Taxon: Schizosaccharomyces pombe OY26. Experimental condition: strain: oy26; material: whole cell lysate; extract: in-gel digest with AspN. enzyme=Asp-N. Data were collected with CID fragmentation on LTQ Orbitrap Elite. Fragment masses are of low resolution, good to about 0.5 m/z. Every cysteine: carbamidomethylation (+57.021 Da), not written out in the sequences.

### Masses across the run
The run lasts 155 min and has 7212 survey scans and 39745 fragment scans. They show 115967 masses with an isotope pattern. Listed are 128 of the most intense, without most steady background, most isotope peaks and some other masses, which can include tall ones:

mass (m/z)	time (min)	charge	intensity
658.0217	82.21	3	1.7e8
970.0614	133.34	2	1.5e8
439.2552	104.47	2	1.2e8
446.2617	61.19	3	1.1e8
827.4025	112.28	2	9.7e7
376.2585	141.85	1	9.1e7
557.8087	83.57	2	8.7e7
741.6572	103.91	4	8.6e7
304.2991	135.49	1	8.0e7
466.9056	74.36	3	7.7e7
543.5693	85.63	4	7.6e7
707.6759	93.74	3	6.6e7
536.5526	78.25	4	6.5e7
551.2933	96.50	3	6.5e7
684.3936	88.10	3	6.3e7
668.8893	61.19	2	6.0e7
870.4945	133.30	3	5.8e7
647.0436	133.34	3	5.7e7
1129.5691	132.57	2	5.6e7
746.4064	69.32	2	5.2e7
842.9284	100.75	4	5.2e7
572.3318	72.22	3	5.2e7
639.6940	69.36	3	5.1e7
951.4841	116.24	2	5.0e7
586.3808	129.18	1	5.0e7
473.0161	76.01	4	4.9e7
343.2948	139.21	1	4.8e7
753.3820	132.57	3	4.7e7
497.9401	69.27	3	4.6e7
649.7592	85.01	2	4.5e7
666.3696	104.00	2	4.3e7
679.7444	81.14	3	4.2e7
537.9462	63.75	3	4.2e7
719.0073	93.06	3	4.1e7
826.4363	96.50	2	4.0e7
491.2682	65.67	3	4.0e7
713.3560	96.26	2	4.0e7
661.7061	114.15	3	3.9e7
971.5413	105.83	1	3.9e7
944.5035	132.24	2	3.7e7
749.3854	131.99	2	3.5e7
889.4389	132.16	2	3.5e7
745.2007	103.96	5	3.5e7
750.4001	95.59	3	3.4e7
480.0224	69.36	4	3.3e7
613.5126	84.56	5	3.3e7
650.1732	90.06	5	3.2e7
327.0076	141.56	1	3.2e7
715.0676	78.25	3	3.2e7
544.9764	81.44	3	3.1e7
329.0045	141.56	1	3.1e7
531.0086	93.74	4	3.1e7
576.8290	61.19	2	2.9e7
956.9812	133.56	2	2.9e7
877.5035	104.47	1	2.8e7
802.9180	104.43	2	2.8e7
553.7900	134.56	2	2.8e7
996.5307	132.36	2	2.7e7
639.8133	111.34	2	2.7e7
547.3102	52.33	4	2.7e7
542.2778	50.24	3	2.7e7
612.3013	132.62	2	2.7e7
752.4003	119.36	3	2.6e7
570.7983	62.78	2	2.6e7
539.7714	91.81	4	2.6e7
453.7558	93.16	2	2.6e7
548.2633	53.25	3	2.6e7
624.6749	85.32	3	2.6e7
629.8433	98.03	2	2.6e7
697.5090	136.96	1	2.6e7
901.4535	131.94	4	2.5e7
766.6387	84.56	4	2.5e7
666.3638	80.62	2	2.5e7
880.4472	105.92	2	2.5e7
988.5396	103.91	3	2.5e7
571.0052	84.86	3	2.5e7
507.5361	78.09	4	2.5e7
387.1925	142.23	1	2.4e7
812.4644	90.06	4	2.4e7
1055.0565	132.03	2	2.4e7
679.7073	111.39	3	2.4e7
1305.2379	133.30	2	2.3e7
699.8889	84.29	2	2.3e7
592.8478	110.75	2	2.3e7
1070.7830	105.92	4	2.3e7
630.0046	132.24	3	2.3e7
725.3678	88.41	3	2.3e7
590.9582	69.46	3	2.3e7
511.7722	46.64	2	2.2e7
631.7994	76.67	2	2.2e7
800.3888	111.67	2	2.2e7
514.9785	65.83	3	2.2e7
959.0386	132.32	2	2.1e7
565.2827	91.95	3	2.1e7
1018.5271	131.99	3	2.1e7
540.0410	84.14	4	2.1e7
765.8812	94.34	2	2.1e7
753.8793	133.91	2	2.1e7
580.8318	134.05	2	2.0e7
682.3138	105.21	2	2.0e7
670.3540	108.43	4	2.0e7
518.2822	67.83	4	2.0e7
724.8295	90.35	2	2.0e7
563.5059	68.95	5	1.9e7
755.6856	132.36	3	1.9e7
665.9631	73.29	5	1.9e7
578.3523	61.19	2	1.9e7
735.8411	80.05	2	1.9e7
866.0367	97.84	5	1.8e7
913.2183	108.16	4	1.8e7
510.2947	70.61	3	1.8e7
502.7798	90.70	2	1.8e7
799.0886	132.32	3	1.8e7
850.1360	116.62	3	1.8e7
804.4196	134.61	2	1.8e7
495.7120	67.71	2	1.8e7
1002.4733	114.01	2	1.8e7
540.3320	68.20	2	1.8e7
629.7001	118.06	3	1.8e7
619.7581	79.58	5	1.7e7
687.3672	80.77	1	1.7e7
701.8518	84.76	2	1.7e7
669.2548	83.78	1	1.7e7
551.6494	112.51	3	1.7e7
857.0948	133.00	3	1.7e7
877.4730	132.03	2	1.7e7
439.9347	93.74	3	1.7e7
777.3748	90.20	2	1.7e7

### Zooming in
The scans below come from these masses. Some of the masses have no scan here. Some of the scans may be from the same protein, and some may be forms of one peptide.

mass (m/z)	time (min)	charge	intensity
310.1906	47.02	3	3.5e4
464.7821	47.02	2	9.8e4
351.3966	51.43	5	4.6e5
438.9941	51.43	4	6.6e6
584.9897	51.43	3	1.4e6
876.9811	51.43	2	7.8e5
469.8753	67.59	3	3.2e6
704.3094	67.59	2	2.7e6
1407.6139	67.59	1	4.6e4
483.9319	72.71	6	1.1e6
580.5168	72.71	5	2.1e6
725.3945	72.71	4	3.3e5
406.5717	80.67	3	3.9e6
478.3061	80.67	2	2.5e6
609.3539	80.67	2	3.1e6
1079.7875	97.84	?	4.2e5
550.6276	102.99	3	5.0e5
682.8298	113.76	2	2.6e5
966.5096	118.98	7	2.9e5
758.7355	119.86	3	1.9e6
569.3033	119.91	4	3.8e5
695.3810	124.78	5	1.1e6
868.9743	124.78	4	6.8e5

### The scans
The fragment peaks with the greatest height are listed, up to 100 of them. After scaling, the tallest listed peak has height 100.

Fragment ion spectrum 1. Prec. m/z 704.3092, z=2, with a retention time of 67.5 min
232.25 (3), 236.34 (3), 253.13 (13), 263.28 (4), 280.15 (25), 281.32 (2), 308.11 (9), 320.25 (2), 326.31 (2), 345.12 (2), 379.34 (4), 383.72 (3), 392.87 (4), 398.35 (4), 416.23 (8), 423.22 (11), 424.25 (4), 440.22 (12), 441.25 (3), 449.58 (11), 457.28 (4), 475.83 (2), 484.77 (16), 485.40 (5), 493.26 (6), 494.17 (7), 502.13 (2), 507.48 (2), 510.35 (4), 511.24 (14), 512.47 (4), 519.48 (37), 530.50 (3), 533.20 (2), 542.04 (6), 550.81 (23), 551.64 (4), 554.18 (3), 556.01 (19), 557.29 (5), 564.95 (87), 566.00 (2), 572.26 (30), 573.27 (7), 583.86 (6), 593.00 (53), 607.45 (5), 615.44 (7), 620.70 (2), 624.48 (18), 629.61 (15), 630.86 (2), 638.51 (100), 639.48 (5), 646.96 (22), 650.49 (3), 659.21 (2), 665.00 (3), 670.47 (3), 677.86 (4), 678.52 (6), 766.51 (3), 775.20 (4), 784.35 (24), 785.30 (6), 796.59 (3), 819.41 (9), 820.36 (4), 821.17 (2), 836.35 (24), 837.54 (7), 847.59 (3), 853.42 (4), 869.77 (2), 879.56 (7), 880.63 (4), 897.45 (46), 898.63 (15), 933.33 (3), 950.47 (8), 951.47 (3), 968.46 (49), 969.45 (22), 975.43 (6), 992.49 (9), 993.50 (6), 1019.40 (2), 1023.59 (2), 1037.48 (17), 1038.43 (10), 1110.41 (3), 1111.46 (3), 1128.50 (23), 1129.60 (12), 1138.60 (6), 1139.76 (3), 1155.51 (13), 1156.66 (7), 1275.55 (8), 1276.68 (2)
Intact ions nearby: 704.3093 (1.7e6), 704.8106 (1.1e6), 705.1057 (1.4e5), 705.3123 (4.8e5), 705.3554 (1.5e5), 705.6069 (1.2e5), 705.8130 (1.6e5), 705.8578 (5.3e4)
Matched peaks:
y2 +FN: 280.15
y3 +C: 440.22
y4 +A: 511.24
y5 +I: 624.48
y7 +PD: 836.35
y8 +R: 992.49
y9 +Y: 1155.51
y10++ +H: 646.96
b2 +DH: 253.13
b3 +Y: 416.23
b4 +R: 572.26
b6 +PD: 784.35
b7 +I: 897.45
b8 +A: 968.46
b8++: 484.77
b9 +C: 1128.50
b9++: 564.95
b10++ +F: 638.51
y3-NH3: 423.22
y4-H2O: 493.26
y4-NH3: 494.17
y7-NH3: 819.41
y8-NH3: 975.43
y9-NH3: 1138.60
b4-H2O: 554.18
b8-H2O: 950.47
b9-H2O: 1110.41
y3-NH3 iso1: 424.25
y3 iso1: 441.25
b4 iso1: 573.27
b6 iso1: 785.30
y7-NH3 iso1: 820.36
y7 iso1: 837.54
b7 iso1: 898.63
b8 iso1: 969.45
y8 iso1: 993.50
b9 iso1: 1129.60
y9-NH3 iso1: 1139.76
y9 iso1: 1156.66
Best hit: DHYRPDIACFN (99%)

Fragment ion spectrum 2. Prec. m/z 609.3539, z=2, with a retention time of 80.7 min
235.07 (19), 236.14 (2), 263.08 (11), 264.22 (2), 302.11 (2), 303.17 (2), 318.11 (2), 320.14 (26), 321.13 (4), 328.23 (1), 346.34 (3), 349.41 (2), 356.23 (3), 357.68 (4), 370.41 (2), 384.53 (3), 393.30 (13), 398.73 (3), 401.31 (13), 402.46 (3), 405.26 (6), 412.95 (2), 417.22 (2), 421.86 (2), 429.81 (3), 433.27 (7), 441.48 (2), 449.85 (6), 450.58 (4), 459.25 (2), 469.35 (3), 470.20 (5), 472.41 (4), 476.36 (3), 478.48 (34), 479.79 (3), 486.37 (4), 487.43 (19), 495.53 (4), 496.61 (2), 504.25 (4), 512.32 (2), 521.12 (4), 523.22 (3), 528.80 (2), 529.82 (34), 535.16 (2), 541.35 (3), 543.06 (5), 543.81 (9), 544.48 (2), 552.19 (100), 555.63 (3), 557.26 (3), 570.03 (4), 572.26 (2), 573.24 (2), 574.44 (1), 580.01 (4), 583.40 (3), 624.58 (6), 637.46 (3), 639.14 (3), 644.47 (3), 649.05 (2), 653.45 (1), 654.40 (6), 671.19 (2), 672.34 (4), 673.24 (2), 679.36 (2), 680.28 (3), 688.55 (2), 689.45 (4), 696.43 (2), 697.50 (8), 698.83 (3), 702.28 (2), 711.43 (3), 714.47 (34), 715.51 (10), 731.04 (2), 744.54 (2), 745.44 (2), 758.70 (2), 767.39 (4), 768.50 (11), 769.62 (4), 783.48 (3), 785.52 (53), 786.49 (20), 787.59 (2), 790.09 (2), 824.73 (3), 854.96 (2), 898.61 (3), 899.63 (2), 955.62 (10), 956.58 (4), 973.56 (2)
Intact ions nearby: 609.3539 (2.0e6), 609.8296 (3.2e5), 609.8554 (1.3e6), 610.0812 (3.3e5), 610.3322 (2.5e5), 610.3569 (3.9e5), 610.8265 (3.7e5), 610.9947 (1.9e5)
Matched peaks:
y3 +RIL: 401.31
y6 +NAK: 714.47
y7 +A: 785.52
y7++: 393.30
y8 +L: 898.61
y9 +G: 955.62
y9++: 478.48
y10++ +F: 552.19
b2 +DF: 263.08
b3 +G: 320.14
b4 +L: 433.27
b5 +A: 504.25
b7 +NA: 689.45
b9++ +KR: 487.43
b10++ +I: 543.81
y5-NH3: 583.40
y6-NH3: 697.50
y7-NH3: 768.50
b7-NH3: 672.34
a2: 235.07
a4: 405.26
y3 iso1: 402.46
b7-NH3 iso1: 673.24
y6 iso1: 715.51
y7-NH3 iso1: 769.62
y7 iso1: 786.49
y8 iso1: 899.63
Best hit: DFGLANAKRIL (99%)

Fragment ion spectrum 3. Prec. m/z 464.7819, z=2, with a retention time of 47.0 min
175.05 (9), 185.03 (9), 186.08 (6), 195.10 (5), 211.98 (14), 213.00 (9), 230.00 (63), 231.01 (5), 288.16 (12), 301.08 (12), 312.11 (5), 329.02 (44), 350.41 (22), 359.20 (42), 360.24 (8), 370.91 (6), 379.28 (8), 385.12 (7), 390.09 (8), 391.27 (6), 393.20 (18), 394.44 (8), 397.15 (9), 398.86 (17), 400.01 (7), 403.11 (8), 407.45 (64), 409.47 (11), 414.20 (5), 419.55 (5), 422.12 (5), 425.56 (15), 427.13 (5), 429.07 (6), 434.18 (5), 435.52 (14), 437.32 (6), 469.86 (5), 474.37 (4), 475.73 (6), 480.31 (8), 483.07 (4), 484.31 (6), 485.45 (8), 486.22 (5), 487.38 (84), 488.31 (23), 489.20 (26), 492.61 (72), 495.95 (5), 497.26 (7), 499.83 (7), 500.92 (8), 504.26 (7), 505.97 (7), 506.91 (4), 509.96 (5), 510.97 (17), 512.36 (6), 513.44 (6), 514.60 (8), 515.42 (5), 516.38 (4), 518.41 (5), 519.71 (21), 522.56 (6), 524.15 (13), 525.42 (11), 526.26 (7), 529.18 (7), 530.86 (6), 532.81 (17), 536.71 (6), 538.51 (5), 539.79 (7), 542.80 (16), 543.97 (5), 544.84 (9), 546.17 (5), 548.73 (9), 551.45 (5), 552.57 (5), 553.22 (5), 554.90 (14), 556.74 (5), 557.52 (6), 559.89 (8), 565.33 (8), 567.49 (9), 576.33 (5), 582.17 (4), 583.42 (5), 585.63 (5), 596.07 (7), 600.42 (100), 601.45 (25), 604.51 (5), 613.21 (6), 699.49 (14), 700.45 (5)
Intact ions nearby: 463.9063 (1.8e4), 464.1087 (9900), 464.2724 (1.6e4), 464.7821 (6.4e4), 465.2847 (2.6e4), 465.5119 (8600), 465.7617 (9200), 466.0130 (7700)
Matched peaks:
y1 +R: 175.05
y2 +I: 288.16
y3 +A: 359.20
y4 +K: 487.38
y5 +I: 600.42
y6 +V: 699.49
y6++: 350.41
y7++ +N: 407.45
b2 +DN: 230.00
b3 +V: 329.02
b2-H2O: 211.98
b3-NH3: 312.11
b5-NH3: 553.22
a3: 301.08
y3 iso1: 360.24
y4 iso1: 488.31
y5 iso1: 601.45
y6 iso1: 700.45
Best hit: DNVIKAIR (99%)

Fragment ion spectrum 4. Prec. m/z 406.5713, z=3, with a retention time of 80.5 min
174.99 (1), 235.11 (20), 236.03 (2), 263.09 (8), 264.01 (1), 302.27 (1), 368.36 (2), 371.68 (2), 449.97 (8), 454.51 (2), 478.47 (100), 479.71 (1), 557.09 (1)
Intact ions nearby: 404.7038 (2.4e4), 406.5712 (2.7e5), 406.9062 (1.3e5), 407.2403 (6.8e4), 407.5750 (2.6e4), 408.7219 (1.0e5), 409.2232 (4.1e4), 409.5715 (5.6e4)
Matched peaks:
y8++: 449.97
y9++ +G: 478.47
y10+++ +F: 368.36
b2 +DF: 263.09
a2: 235.11
Best hit: DFGLANAKRIL (60%); else anything else (40%)

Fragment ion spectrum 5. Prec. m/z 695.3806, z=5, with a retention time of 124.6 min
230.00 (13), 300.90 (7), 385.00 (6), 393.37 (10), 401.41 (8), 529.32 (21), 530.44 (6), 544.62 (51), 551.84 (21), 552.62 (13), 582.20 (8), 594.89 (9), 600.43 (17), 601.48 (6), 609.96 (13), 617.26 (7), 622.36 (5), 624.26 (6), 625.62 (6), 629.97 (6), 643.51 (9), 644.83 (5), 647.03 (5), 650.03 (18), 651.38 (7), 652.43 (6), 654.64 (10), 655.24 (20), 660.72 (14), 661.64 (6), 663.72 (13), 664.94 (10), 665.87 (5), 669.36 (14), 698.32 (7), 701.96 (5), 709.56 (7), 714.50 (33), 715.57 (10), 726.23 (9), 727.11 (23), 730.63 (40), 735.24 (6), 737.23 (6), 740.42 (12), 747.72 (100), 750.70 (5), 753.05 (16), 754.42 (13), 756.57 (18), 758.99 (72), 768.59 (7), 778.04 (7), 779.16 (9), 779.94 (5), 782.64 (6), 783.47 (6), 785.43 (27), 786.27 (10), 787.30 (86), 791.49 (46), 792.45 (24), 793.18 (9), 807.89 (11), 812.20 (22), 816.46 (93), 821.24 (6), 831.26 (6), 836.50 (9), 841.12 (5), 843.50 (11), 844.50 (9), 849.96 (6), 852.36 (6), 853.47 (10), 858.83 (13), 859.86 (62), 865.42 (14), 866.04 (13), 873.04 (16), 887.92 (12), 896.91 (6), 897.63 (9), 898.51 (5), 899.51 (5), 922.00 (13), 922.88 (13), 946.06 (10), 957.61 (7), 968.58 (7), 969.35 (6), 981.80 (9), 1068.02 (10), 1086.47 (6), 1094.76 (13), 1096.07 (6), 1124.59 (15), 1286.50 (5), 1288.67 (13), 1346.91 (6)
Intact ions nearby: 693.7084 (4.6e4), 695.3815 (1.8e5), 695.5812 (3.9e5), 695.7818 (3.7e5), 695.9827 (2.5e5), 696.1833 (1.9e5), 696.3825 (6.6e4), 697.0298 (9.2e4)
Against scan 2, this peptide measures about 2255.17 Da heavier. Recurring here: that scan's y3, y6, y7, y7++ and y10++.
Matched peaks:
y3 +RIL: 401.41
y4 +K: 529.32
y5 +A: 600.43
y6 +N: 714.50
y7 +A: 785.43
y7++: 393.37
y10++ +FGL: 551.84
y12 +ED: 1346.91
y16++: 946.06
y19++ +PEA: 1094.76
y21+++ +VF: 812.20
b2 +DN: 230.00
b7: 754.42
b11++: 643.51
b13++ +PE: 756.57
b15++ +AF: 865.42
b16++ +I: 922.00
b19+++ +HFE: 753.05
b20+++ +D: 791.49
b6-NH3: 624.26
y17++ or b17-H2O++: 981.80
y4 iso1: 530.44
y5 iso1: 601.48
y6 iso1: 715.57
y7 iso1: 786.27
Best hit: DNVIKAIREVFPEAFIHFEDFGLANAKRIL (99%)

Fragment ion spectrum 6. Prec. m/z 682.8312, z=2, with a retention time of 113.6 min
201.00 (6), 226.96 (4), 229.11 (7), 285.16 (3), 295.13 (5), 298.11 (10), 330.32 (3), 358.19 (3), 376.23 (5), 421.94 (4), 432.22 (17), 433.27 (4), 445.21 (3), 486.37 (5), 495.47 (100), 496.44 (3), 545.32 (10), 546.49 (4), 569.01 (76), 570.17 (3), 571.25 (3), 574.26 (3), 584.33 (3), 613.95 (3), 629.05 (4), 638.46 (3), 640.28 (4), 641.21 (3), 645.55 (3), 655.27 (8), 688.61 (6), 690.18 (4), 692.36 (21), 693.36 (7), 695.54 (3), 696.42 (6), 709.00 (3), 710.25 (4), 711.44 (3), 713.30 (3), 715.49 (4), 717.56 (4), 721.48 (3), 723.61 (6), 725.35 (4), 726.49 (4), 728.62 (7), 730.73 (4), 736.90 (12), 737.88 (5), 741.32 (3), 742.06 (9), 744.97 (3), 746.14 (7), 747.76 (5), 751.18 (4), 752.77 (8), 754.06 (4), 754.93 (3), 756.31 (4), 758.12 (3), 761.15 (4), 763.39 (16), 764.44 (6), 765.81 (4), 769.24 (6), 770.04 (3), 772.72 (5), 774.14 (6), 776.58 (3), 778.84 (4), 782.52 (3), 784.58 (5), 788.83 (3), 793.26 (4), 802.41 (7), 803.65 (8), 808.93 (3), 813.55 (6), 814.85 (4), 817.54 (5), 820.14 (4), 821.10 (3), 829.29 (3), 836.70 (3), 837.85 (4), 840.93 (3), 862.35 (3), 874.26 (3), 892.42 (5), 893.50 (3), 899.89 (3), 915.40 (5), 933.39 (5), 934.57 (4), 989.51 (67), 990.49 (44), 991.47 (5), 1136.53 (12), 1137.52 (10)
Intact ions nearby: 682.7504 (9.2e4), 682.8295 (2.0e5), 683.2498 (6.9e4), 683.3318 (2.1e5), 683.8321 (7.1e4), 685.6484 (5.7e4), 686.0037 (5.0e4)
Matched peaks:
y2 +FE: 295.13
y3 +H: 432.22
y4 +I: 545.32
y5 +F: 692.36
y6 +A: 763.39
y7 +E: 892.42
y8 +P: 989.51
y8++: 495.47
y9 +F: 1136.53
y9++: 569.01
b2 +EV: 229.11
b3 +F: 376.23
b8: 933.39
b3-H2O: 358.19
b5-H2O: 584.33
b7-H2O: 802.41
a4: 445.21
y3 iso1: 433.27
y4 iso1: 546.49
y5 iso1: 693.36
y6 iso1: 764.44
y7 iso1: 893.50
y8 iso1: 990.49
y9 iso1: 1137.52
Best hit: EVFPEAFIHFE (99%)

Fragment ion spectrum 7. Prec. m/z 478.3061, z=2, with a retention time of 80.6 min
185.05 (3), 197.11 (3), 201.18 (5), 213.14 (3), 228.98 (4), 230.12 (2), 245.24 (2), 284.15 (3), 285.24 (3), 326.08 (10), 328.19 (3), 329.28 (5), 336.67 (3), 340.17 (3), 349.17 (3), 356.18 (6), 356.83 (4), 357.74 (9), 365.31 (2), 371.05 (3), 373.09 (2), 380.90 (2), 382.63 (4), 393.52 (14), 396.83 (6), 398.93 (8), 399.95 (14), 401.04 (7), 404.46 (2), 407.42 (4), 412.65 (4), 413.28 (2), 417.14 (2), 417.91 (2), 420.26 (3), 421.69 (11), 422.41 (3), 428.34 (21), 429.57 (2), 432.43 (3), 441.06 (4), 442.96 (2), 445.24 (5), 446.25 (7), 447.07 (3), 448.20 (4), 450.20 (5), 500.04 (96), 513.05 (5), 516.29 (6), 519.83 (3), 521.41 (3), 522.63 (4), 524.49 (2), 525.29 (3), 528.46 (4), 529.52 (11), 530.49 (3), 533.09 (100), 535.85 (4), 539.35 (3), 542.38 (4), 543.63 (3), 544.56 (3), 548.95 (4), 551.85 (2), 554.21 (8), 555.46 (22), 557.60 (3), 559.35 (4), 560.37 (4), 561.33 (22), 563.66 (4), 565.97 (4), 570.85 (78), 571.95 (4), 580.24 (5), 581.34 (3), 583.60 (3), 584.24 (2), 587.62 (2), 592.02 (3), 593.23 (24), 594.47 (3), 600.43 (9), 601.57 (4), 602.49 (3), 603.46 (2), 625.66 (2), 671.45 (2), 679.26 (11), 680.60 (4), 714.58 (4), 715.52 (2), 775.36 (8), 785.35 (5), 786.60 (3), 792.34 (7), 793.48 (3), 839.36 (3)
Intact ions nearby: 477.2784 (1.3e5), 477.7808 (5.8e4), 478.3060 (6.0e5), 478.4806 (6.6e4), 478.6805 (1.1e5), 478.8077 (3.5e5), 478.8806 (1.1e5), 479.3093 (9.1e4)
Relative to scan 5, the neutral mass is about 2517.27 Da lighter. The peaks in common include that scan's y4, y5 and y7++.
Matched peaks:
y2 +IL: 245.24
y4 +KR: 529.52
y5 +A: 600.43
y6++ +N: 357.74
y7++ +A: 393.52
b4: 356.18
b6 +AK: 555.46
y4 iso1: 530.49
y5 iso1: 601.57
Best hit: GLANAKRIL (90%)

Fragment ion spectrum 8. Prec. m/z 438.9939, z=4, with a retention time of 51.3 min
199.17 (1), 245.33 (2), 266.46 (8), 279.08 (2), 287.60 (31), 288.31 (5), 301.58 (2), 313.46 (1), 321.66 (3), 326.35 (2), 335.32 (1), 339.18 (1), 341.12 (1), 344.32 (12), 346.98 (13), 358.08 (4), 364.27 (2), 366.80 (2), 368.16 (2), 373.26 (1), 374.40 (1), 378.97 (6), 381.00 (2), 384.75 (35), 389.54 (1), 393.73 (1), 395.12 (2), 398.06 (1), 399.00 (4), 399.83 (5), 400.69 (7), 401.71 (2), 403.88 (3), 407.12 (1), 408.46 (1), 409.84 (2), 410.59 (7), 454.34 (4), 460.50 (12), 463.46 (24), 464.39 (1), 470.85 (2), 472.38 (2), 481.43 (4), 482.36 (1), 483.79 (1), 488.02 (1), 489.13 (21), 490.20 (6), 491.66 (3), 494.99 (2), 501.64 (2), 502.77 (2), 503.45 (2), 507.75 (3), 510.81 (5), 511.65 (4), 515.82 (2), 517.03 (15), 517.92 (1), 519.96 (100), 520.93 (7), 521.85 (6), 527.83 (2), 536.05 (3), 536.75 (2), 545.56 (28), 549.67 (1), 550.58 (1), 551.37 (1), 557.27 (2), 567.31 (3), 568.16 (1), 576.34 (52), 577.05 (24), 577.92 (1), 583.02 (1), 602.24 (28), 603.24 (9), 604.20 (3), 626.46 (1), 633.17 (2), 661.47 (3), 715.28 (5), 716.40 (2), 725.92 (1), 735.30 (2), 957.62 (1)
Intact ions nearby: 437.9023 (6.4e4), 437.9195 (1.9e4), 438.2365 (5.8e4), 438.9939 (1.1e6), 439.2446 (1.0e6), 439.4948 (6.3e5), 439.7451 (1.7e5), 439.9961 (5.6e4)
Matched peaks:
y8++: 463.46
y9++ +L: 519.96
y9+++: 346.98
y10++ +L: 576.34
y10+++: 384.75
b4: 489.13
b5 +L: 602.24
b6 +L: 715.28
b9++ +LER: 557.27
b14+++: 545.56
b4 iso1: 490.20
b5 iso1: 603.24
b6 iso1: 716.40
Best hit: DRCGLLLERHAKIAT (99%)

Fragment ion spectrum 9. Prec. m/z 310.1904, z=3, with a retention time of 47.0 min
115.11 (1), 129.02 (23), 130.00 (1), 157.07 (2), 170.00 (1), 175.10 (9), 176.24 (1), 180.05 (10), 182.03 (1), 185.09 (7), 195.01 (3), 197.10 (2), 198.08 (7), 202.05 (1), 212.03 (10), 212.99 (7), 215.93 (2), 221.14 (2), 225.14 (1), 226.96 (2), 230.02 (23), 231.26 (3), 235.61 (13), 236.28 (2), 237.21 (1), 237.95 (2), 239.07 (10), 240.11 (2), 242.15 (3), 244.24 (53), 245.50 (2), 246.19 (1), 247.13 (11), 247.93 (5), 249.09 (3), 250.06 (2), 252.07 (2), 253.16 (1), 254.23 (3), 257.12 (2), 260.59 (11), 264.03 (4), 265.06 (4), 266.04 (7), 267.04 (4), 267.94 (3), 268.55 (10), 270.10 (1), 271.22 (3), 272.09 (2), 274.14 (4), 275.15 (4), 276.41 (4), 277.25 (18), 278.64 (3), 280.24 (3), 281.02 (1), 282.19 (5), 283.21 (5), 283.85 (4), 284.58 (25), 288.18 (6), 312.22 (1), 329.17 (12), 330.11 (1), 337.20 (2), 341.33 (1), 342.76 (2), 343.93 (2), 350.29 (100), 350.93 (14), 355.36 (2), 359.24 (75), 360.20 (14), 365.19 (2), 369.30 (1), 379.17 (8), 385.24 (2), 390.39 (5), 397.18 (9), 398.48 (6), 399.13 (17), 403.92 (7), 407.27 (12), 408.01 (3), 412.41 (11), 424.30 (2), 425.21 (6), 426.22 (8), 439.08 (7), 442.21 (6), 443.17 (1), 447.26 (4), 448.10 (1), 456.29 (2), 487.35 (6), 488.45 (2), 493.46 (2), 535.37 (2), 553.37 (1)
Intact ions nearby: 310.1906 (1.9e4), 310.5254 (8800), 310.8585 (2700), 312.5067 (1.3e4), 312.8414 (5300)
The same neutral mass as scan 3, in a different charge state and at about the same time. The peaks in common include scan 3's b2, b3, y1, y2, y3, y4, y6++ and y7++.
Matched peaks:
y1 +R: 175.10
y2 +I: 288.18
y3 +A: 359.24
y4 +K: 487.35
y4++: 244.24
y6++ +VI: 350.29
y7++ +N: 407.27
b2 +DN: 230.02
b3 +V: 329.17
b4 +I: 442.21
b2-H2O: 212.03
y3 iso1: 360.20
b4 iso1: 443.17
y4 iso1: 488.45
Best hit: DNVIKAIR (99%)

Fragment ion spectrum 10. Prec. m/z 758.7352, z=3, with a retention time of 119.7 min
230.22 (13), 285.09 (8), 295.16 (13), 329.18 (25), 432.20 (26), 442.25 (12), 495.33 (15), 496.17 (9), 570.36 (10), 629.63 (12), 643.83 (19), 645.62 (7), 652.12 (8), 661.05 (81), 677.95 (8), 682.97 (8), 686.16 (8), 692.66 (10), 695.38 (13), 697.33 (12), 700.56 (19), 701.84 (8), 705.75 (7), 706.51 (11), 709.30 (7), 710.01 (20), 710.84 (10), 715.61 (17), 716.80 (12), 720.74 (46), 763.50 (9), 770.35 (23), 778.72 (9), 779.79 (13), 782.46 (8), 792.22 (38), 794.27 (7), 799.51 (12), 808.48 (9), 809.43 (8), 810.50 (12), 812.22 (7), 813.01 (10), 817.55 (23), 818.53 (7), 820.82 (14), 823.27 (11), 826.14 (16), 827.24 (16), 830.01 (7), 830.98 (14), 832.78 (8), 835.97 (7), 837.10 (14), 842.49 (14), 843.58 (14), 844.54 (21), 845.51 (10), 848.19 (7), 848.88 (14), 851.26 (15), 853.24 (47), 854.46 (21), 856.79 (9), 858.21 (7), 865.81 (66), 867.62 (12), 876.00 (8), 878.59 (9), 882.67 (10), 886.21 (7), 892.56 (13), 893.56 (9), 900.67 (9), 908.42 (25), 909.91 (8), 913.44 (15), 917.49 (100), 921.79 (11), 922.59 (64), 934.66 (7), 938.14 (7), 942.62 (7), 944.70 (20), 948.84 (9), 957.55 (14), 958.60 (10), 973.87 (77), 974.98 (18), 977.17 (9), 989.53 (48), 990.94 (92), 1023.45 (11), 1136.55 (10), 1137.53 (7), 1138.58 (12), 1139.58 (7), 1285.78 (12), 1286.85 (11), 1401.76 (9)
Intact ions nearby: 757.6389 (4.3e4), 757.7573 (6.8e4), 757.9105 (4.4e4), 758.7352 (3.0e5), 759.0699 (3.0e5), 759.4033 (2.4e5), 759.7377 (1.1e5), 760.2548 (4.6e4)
Compared with scan 6, the neutral mass is about 909.54 Da heavier. Shared peaks include scan 6's y2, y3, y6, y8, y8++ and y9. Shifted by that mass, divided by the ion's charge: that scan's b2 to 1138.58 (b10 here), b3 to 1285.78 (b11 here), y9++ to 1023.45 (y17++ here).
Matched peaks:
y2 +FE: 295.16
y3 +H: 432.20
y6 +AFI: 763.50
y8 +PE: 989.53
y8++: 495.33
y9 +F: 1136.55
y13++: 817.55
y14++ +A: 853.24
y16++ +IK: 973.87
y17++ +V: 1023.45
y18+++ +N: 720.74
b2 +DN: 230.22
b3 +V: 329.18
b4 +I: 442.25
b5 +K: 570.36
b10: 1138.58
b11 +F: 1285.78
b14++ +PEA: 792.22
b15++ +F: 865.81
b17++ +IH: 990.94
b17+++: 661.05
y11++ or b12-H2O++: 682.97
y7 or b8-H2O: 892.56
y9 iso1: 1137.53
b10 iso1: 1139.58
b11 iso1: 1286.85
Best hit: DNVIKAIREVFPEAFIHFE (99%)

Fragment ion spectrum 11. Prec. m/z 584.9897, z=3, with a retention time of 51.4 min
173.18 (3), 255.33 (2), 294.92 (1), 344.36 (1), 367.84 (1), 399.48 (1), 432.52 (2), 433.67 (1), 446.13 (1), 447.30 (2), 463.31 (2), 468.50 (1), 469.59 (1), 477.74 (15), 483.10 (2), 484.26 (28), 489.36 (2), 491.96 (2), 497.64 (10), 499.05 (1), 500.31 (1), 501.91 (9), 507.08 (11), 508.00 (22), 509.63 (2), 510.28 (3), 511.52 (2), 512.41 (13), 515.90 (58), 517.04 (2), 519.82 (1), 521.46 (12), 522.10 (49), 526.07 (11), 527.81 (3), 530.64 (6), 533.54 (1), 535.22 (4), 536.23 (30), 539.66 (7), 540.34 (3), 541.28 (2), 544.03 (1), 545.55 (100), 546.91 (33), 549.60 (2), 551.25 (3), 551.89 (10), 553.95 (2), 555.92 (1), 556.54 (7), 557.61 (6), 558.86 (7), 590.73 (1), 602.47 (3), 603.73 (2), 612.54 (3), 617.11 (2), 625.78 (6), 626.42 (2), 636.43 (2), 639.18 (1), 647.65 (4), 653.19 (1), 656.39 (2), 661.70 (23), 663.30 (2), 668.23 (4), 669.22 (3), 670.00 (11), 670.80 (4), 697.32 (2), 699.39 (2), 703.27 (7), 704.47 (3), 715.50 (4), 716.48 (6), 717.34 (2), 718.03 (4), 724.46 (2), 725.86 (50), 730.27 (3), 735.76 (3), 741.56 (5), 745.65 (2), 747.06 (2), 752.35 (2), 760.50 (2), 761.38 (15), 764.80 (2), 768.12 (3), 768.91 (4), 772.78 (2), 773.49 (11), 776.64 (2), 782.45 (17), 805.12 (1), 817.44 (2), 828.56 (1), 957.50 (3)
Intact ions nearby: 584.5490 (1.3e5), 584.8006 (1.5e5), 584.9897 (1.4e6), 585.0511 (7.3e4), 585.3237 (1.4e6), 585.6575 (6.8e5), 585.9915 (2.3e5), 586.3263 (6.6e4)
Same neutral mass as scan 8, at another charge and at about the same time. The peaks in common include that scan's b5, b6, b14+++ and y8++.
Matched peaks:
y8++: 463.31
y13++: 741.56
y14+++ +R: 546.91
b5: 602.47
b6 +L: 715.50
b8 +LE: 957.50
b10++ +RH: 625.78
b12++ +AK: 725.86
b12+++: 484.26
b13+++ +I: 522.10
b14++ +A: 817.44
b14+++: 545.55
y2-H2O: 173.18
y12++ or b11++: 661.70
Best hit: DRCGLLLERHAKIAT (90%)

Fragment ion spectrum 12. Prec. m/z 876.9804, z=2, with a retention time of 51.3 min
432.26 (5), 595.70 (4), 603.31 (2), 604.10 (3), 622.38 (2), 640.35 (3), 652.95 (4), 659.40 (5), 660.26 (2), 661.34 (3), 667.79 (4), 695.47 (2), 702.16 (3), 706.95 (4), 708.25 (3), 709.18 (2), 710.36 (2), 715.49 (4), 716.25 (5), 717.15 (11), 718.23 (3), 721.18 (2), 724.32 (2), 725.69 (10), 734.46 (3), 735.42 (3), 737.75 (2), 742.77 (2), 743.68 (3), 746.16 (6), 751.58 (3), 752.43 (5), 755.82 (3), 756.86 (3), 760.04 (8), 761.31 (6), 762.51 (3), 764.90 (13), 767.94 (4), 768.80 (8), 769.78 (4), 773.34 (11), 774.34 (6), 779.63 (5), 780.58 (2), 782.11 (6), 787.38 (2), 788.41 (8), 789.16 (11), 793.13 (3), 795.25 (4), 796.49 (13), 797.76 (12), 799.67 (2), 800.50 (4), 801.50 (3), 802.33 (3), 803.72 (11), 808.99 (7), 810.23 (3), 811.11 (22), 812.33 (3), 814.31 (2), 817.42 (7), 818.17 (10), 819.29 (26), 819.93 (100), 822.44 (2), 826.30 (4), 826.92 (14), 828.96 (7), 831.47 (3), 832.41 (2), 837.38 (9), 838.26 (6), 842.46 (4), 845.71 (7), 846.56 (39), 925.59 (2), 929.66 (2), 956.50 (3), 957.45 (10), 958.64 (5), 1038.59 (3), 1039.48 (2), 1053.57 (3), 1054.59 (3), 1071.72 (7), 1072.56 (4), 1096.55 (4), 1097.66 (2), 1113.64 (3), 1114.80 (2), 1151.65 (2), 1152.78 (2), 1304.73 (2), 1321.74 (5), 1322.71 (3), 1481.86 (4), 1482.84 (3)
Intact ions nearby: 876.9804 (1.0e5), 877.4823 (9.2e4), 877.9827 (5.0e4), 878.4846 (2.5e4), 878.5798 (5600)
The same neutral mass as scan 11, in a different charge state and at about the same time. Recurring here: scan 11's b6, b8 and b12++.
Matched peaks:
y6: 640.35
y7 +R: 796.49
y8 +E: 925.59
y9 +L: 1038.59
y10 +L: 1151.65
y13 +CGL: 1481.86
y14++ +R: 819.93
b6: 715.49
b8 +LE: 957.45
b9 +R: 1113.64
b12++ +HAK: 725.69
y6-H2O: 622.38
b9-NH3: 1096.55
b8 iso1: 958.64
y9 iso1: 1039.48
b9-NH3 iso1: 1097.66
b9 iso1: 1114.80
y13 iso1: 1482.84
Best hit: DRCGLLLERHAKIAT (99%)

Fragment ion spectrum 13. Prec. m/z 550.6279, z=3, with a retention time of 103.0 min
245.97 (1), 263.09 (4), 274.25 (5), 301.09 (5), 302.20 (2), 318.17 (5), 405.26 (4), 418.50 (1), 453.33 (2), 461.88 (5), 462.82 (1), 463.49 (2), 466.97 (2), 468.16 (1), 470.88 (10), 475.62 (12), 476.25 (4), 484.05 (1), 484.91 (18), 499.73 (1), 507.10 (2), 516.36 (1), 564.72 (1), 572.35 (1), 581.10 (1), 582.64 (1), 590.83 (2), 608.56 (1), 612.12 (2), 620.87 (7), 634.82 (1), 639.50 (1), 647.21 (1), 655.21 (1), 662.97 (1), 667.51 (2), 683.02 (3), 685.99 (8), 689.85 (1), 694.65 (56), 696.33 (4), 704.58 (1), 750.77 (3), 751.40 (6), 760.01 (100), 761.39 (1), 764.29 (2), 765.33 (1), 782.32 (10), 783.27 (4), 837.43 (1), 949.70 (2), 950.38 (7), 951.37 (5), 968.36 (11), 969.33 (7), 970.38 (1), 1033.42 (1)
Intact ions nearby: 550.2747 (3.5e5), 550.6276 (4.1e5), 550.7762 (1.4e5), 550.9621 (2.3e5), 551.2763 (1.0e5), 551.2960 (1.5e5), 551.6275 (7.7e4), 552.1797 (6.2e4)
Matched peaks:
y2 +MI: 263.09
y12++: 683.02
b12++: 620.87
b13++ +F: 694.65
b14++ +M: 760.01
b8-H2O: 782.32
b8-H2O iso1: 783.27
Best hit: DGLSLDKARGNLFMI (99%)

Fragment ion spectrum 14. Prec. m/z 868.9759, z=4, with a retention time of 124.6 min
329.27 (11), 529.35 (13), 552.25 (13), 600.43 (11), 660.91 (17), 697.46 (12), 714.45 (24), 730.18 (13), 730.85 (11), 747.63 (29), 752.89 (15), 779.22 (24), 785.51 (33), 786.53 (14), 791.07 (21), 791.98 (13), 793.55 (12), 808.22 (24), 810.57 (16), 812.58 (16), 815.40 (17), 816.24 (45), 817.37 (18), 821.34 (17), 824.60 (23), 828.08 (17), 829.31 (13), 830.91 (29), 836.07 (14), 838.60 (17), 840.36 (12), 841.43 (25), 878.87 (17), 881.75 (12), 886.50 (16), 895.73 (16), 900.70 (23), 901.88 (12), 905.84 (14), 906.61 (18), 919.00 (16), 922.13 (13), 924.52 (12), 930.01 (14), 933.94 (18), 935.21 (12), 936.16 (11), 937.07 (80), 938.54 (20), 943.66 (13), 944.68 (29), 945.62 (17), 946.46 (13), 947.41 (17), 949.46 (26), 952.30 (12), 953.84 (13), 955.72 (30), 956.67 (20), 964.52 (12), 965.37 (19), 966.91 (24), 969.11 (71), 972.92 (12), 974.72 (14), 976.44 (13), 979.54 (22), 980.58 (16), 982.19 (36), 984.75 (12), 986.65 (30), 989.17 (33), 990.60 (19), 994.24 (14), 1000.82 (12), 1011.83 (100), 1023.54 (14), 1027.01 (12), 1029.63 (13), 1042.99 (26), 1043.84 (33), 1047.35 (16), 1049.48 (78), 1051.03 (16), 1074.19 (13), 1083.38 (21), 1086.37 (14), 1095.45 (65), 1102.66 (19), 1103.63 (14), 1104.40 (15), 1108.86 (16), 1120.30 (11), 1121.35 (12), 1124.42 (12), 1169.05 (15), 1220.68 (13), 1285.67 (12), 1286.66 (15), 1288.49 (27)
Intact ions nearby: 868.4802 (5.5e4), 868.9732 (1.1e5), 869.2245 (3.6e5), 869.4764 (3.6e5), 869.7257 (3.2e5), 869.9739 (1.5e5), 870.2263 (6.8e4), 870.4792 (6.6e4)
The same neutral mass as scan 5, at another charge and at about the same time. Recurring here: that scan's b16++, y4, y5, y6 and y7.
Matched peaks:
y4: 529.35
y5 +A: 600.43
y6 +N: 714.45
y7 +A: 785.51
y9 +GL: 955.72
y10 +F: 1102.66
y14++: 816.24
b3 +DNV: 329.27
b11: 1285.67
b16++: 922.13
b17++ +H: 990.60
b22++: 1288.49
y16-H2O++: 937.07
y7 iso1: 786.53
y9 iso1: 956.67
y10 iso1: 1103.63
Best hit: DNVIKAIREVFPEAFIHFEDFGLANAKRIL (99%)

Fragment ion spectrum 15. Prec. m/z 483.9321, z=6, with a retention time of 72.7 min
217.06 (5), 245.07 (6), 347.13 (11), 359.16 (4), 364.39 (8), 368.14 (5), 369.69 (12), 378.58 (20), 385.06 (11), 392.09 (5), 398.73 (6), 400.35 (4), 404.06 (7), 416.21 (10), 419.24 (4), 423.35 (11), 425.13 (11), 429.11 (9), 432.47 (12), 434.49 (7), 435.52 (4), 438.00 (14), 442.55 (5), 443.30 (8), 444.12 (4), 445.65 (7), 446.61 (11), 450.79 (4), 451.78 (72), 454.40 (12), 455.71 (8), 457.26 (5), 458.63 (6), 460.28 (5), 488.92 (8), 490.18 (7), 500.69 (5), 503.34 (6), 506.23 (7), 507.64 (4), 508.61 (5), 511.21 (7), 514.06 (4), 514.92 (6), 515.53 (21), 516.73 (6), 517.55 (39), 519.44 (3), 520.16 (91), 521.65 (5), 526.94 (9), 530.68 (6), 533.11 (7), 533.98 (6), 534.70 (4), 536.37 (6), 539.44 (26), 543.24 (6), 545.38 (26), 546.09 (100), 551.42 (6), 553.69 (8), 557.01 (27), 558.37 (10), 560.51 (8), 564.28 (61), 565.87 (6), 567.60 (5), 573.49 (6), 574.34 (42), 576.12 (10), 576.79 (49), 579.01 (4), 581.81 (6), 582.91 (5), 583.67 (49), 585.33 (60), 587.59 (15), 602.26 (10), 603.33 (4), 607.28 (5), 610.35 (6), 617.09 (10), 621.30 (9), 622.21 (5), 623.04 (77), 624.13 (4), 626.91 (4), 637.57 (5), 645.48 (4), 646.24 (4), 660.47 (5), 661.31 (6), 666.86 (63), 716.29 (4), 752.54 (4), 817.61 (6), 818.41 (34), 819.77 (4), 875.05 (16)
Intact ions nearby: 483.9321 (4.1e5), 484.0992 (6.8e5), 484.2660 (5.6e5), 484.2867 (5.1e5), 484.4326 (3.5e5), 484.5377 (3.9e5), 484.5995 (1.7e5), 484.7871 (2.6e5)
Matched peaks:
y4: 432.47
y5 +A: 503.34
y15+++: 585.33
y16+++ +I: 623.04
b8++: 451.78
b9++ +M: 517.55
b13+++: 526.94
b15+++ +GL: 583.67
b16+++ +L: 621.30
Best hit: DKARGNLFMIDRCGLLLERHAKIAT (98%)

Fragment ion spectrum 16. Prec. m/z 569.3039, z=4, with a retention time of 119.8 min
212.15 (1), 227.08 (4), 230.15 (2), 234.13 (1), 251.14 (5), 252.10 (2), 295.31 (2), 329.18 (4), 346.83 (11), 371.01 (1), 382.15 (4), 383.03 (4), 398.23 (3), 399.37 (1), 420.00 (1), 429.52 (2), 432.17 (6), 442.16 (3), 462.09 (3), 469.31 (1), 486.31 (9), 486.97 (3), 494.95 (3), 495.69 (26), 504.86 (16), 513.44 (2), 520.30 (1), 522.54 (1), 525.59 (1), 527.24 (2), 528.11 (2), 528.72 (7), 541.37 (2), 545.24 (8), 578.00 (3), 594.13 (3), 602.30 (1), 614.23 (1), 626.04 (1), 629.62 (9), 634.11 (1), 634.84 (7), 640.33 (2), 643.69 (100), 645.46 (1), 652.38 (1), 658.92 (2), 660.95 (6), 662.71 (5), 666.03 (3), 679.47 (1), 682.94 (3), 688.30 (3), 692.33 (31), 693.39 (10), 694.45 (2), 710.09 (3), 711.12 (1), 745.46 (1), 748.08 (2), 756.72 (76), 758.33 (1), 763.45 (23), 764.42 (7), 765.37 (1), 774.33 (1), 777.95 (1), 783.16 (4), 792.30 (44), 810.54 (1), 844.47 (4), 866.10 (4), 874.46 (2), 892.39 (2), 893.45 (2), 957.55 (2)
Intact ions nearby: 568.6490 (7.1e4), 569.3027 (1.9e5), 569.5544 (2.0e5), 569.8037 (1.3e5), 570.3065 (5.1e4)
The same neutral mass as scan 10, in a different charge state and at about the same time. Shared peaks include that scan's b3, b4, b14++, y3, y6 and y8++.
Matched peaks:
y3 +HFE: 432.17
y4 +I: 545.24
y5 +F: 692.33
y5++: 346.83
y6 +A: 763.45
y6++: 382.15
y8++ +PE: 495.69
b3 +DNV: 329.18
b4 +I: 442.16
b11++: 643.69
b13++ +PE: 756.72
b13+++: 504.86
b14++ +A: 792.30
y8-H2O++: 486.31
y5 iso1: 693.39
y6 iso1: 764.42
Best hit: DNVIKAIREVFPEAFIHFE (99%)

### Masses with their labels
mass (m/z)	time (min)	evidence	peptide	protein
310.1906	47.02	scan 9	DNVIKAIR	mae2
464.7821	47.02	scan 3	DNVIKAIR	mae2
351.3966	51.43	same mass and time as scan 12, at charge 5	DRCGLLLERHAKIAT	mae2
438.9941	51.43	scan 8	DRCGLLLERHAKIAT	mae2
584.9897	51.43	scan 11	DRCGLLLERHAKIAT	mae2
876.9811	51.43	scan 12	DRCGLLLERHAKIAT	mae2
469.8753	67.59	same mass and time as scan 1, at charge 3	DHYRPDIACFN	mae2
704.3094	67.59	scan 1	DHYRPDIACFN	mae2
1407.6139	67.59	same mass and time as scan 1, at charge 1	DHYRPDIACFN	mae2
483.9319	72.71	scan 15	DKARGNLFMIDRCGLLLERHAKIAT	mae2
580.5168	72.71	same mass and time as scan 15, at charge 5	DKARGNLFMIDRCGLLLERHAKIAT	mae2
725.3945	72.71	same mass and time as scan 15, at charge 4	DKARGNLFMIDRCGLLLERHAKIAT	mae2
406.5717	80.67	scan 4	DFGLANAKRIL (uncertain)	mae2, if the peptide is right
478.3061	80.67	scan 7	GLANAKRIL	mae2
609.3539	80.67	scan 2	DFGLANAKRIL	mae2
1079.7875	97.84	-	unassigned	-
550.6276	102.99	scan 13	DGLSLDKARGNLFMI	mae2
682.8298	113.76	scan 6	EVFPEAFIHFE	mae2
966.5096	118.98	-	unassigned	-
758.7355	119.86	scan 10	DNVIKAIREVFPEAFIHFE	mae2
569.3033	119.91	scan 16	DNVIKAIREVFPEAFIHFE	mae2
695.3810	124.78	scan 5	DNVIKAIREVFPEAFIHFEDFGLANAKRIL	mae2
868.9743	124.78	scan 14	DNVIKAIREVFPEAFIHFEDFGLANAKRIL	mae2

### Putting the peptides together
- Scans 1, 2, 3, 5, 6, 7, 8, 9, 10, 11, 12, 13, 14, 15 and 16: 10 peptides of NAD-dependent malic enzyme (mae2, P40375). These scans cover residues 230-270 and 323-352 of its 565 residues. Scan 4 may belong here too.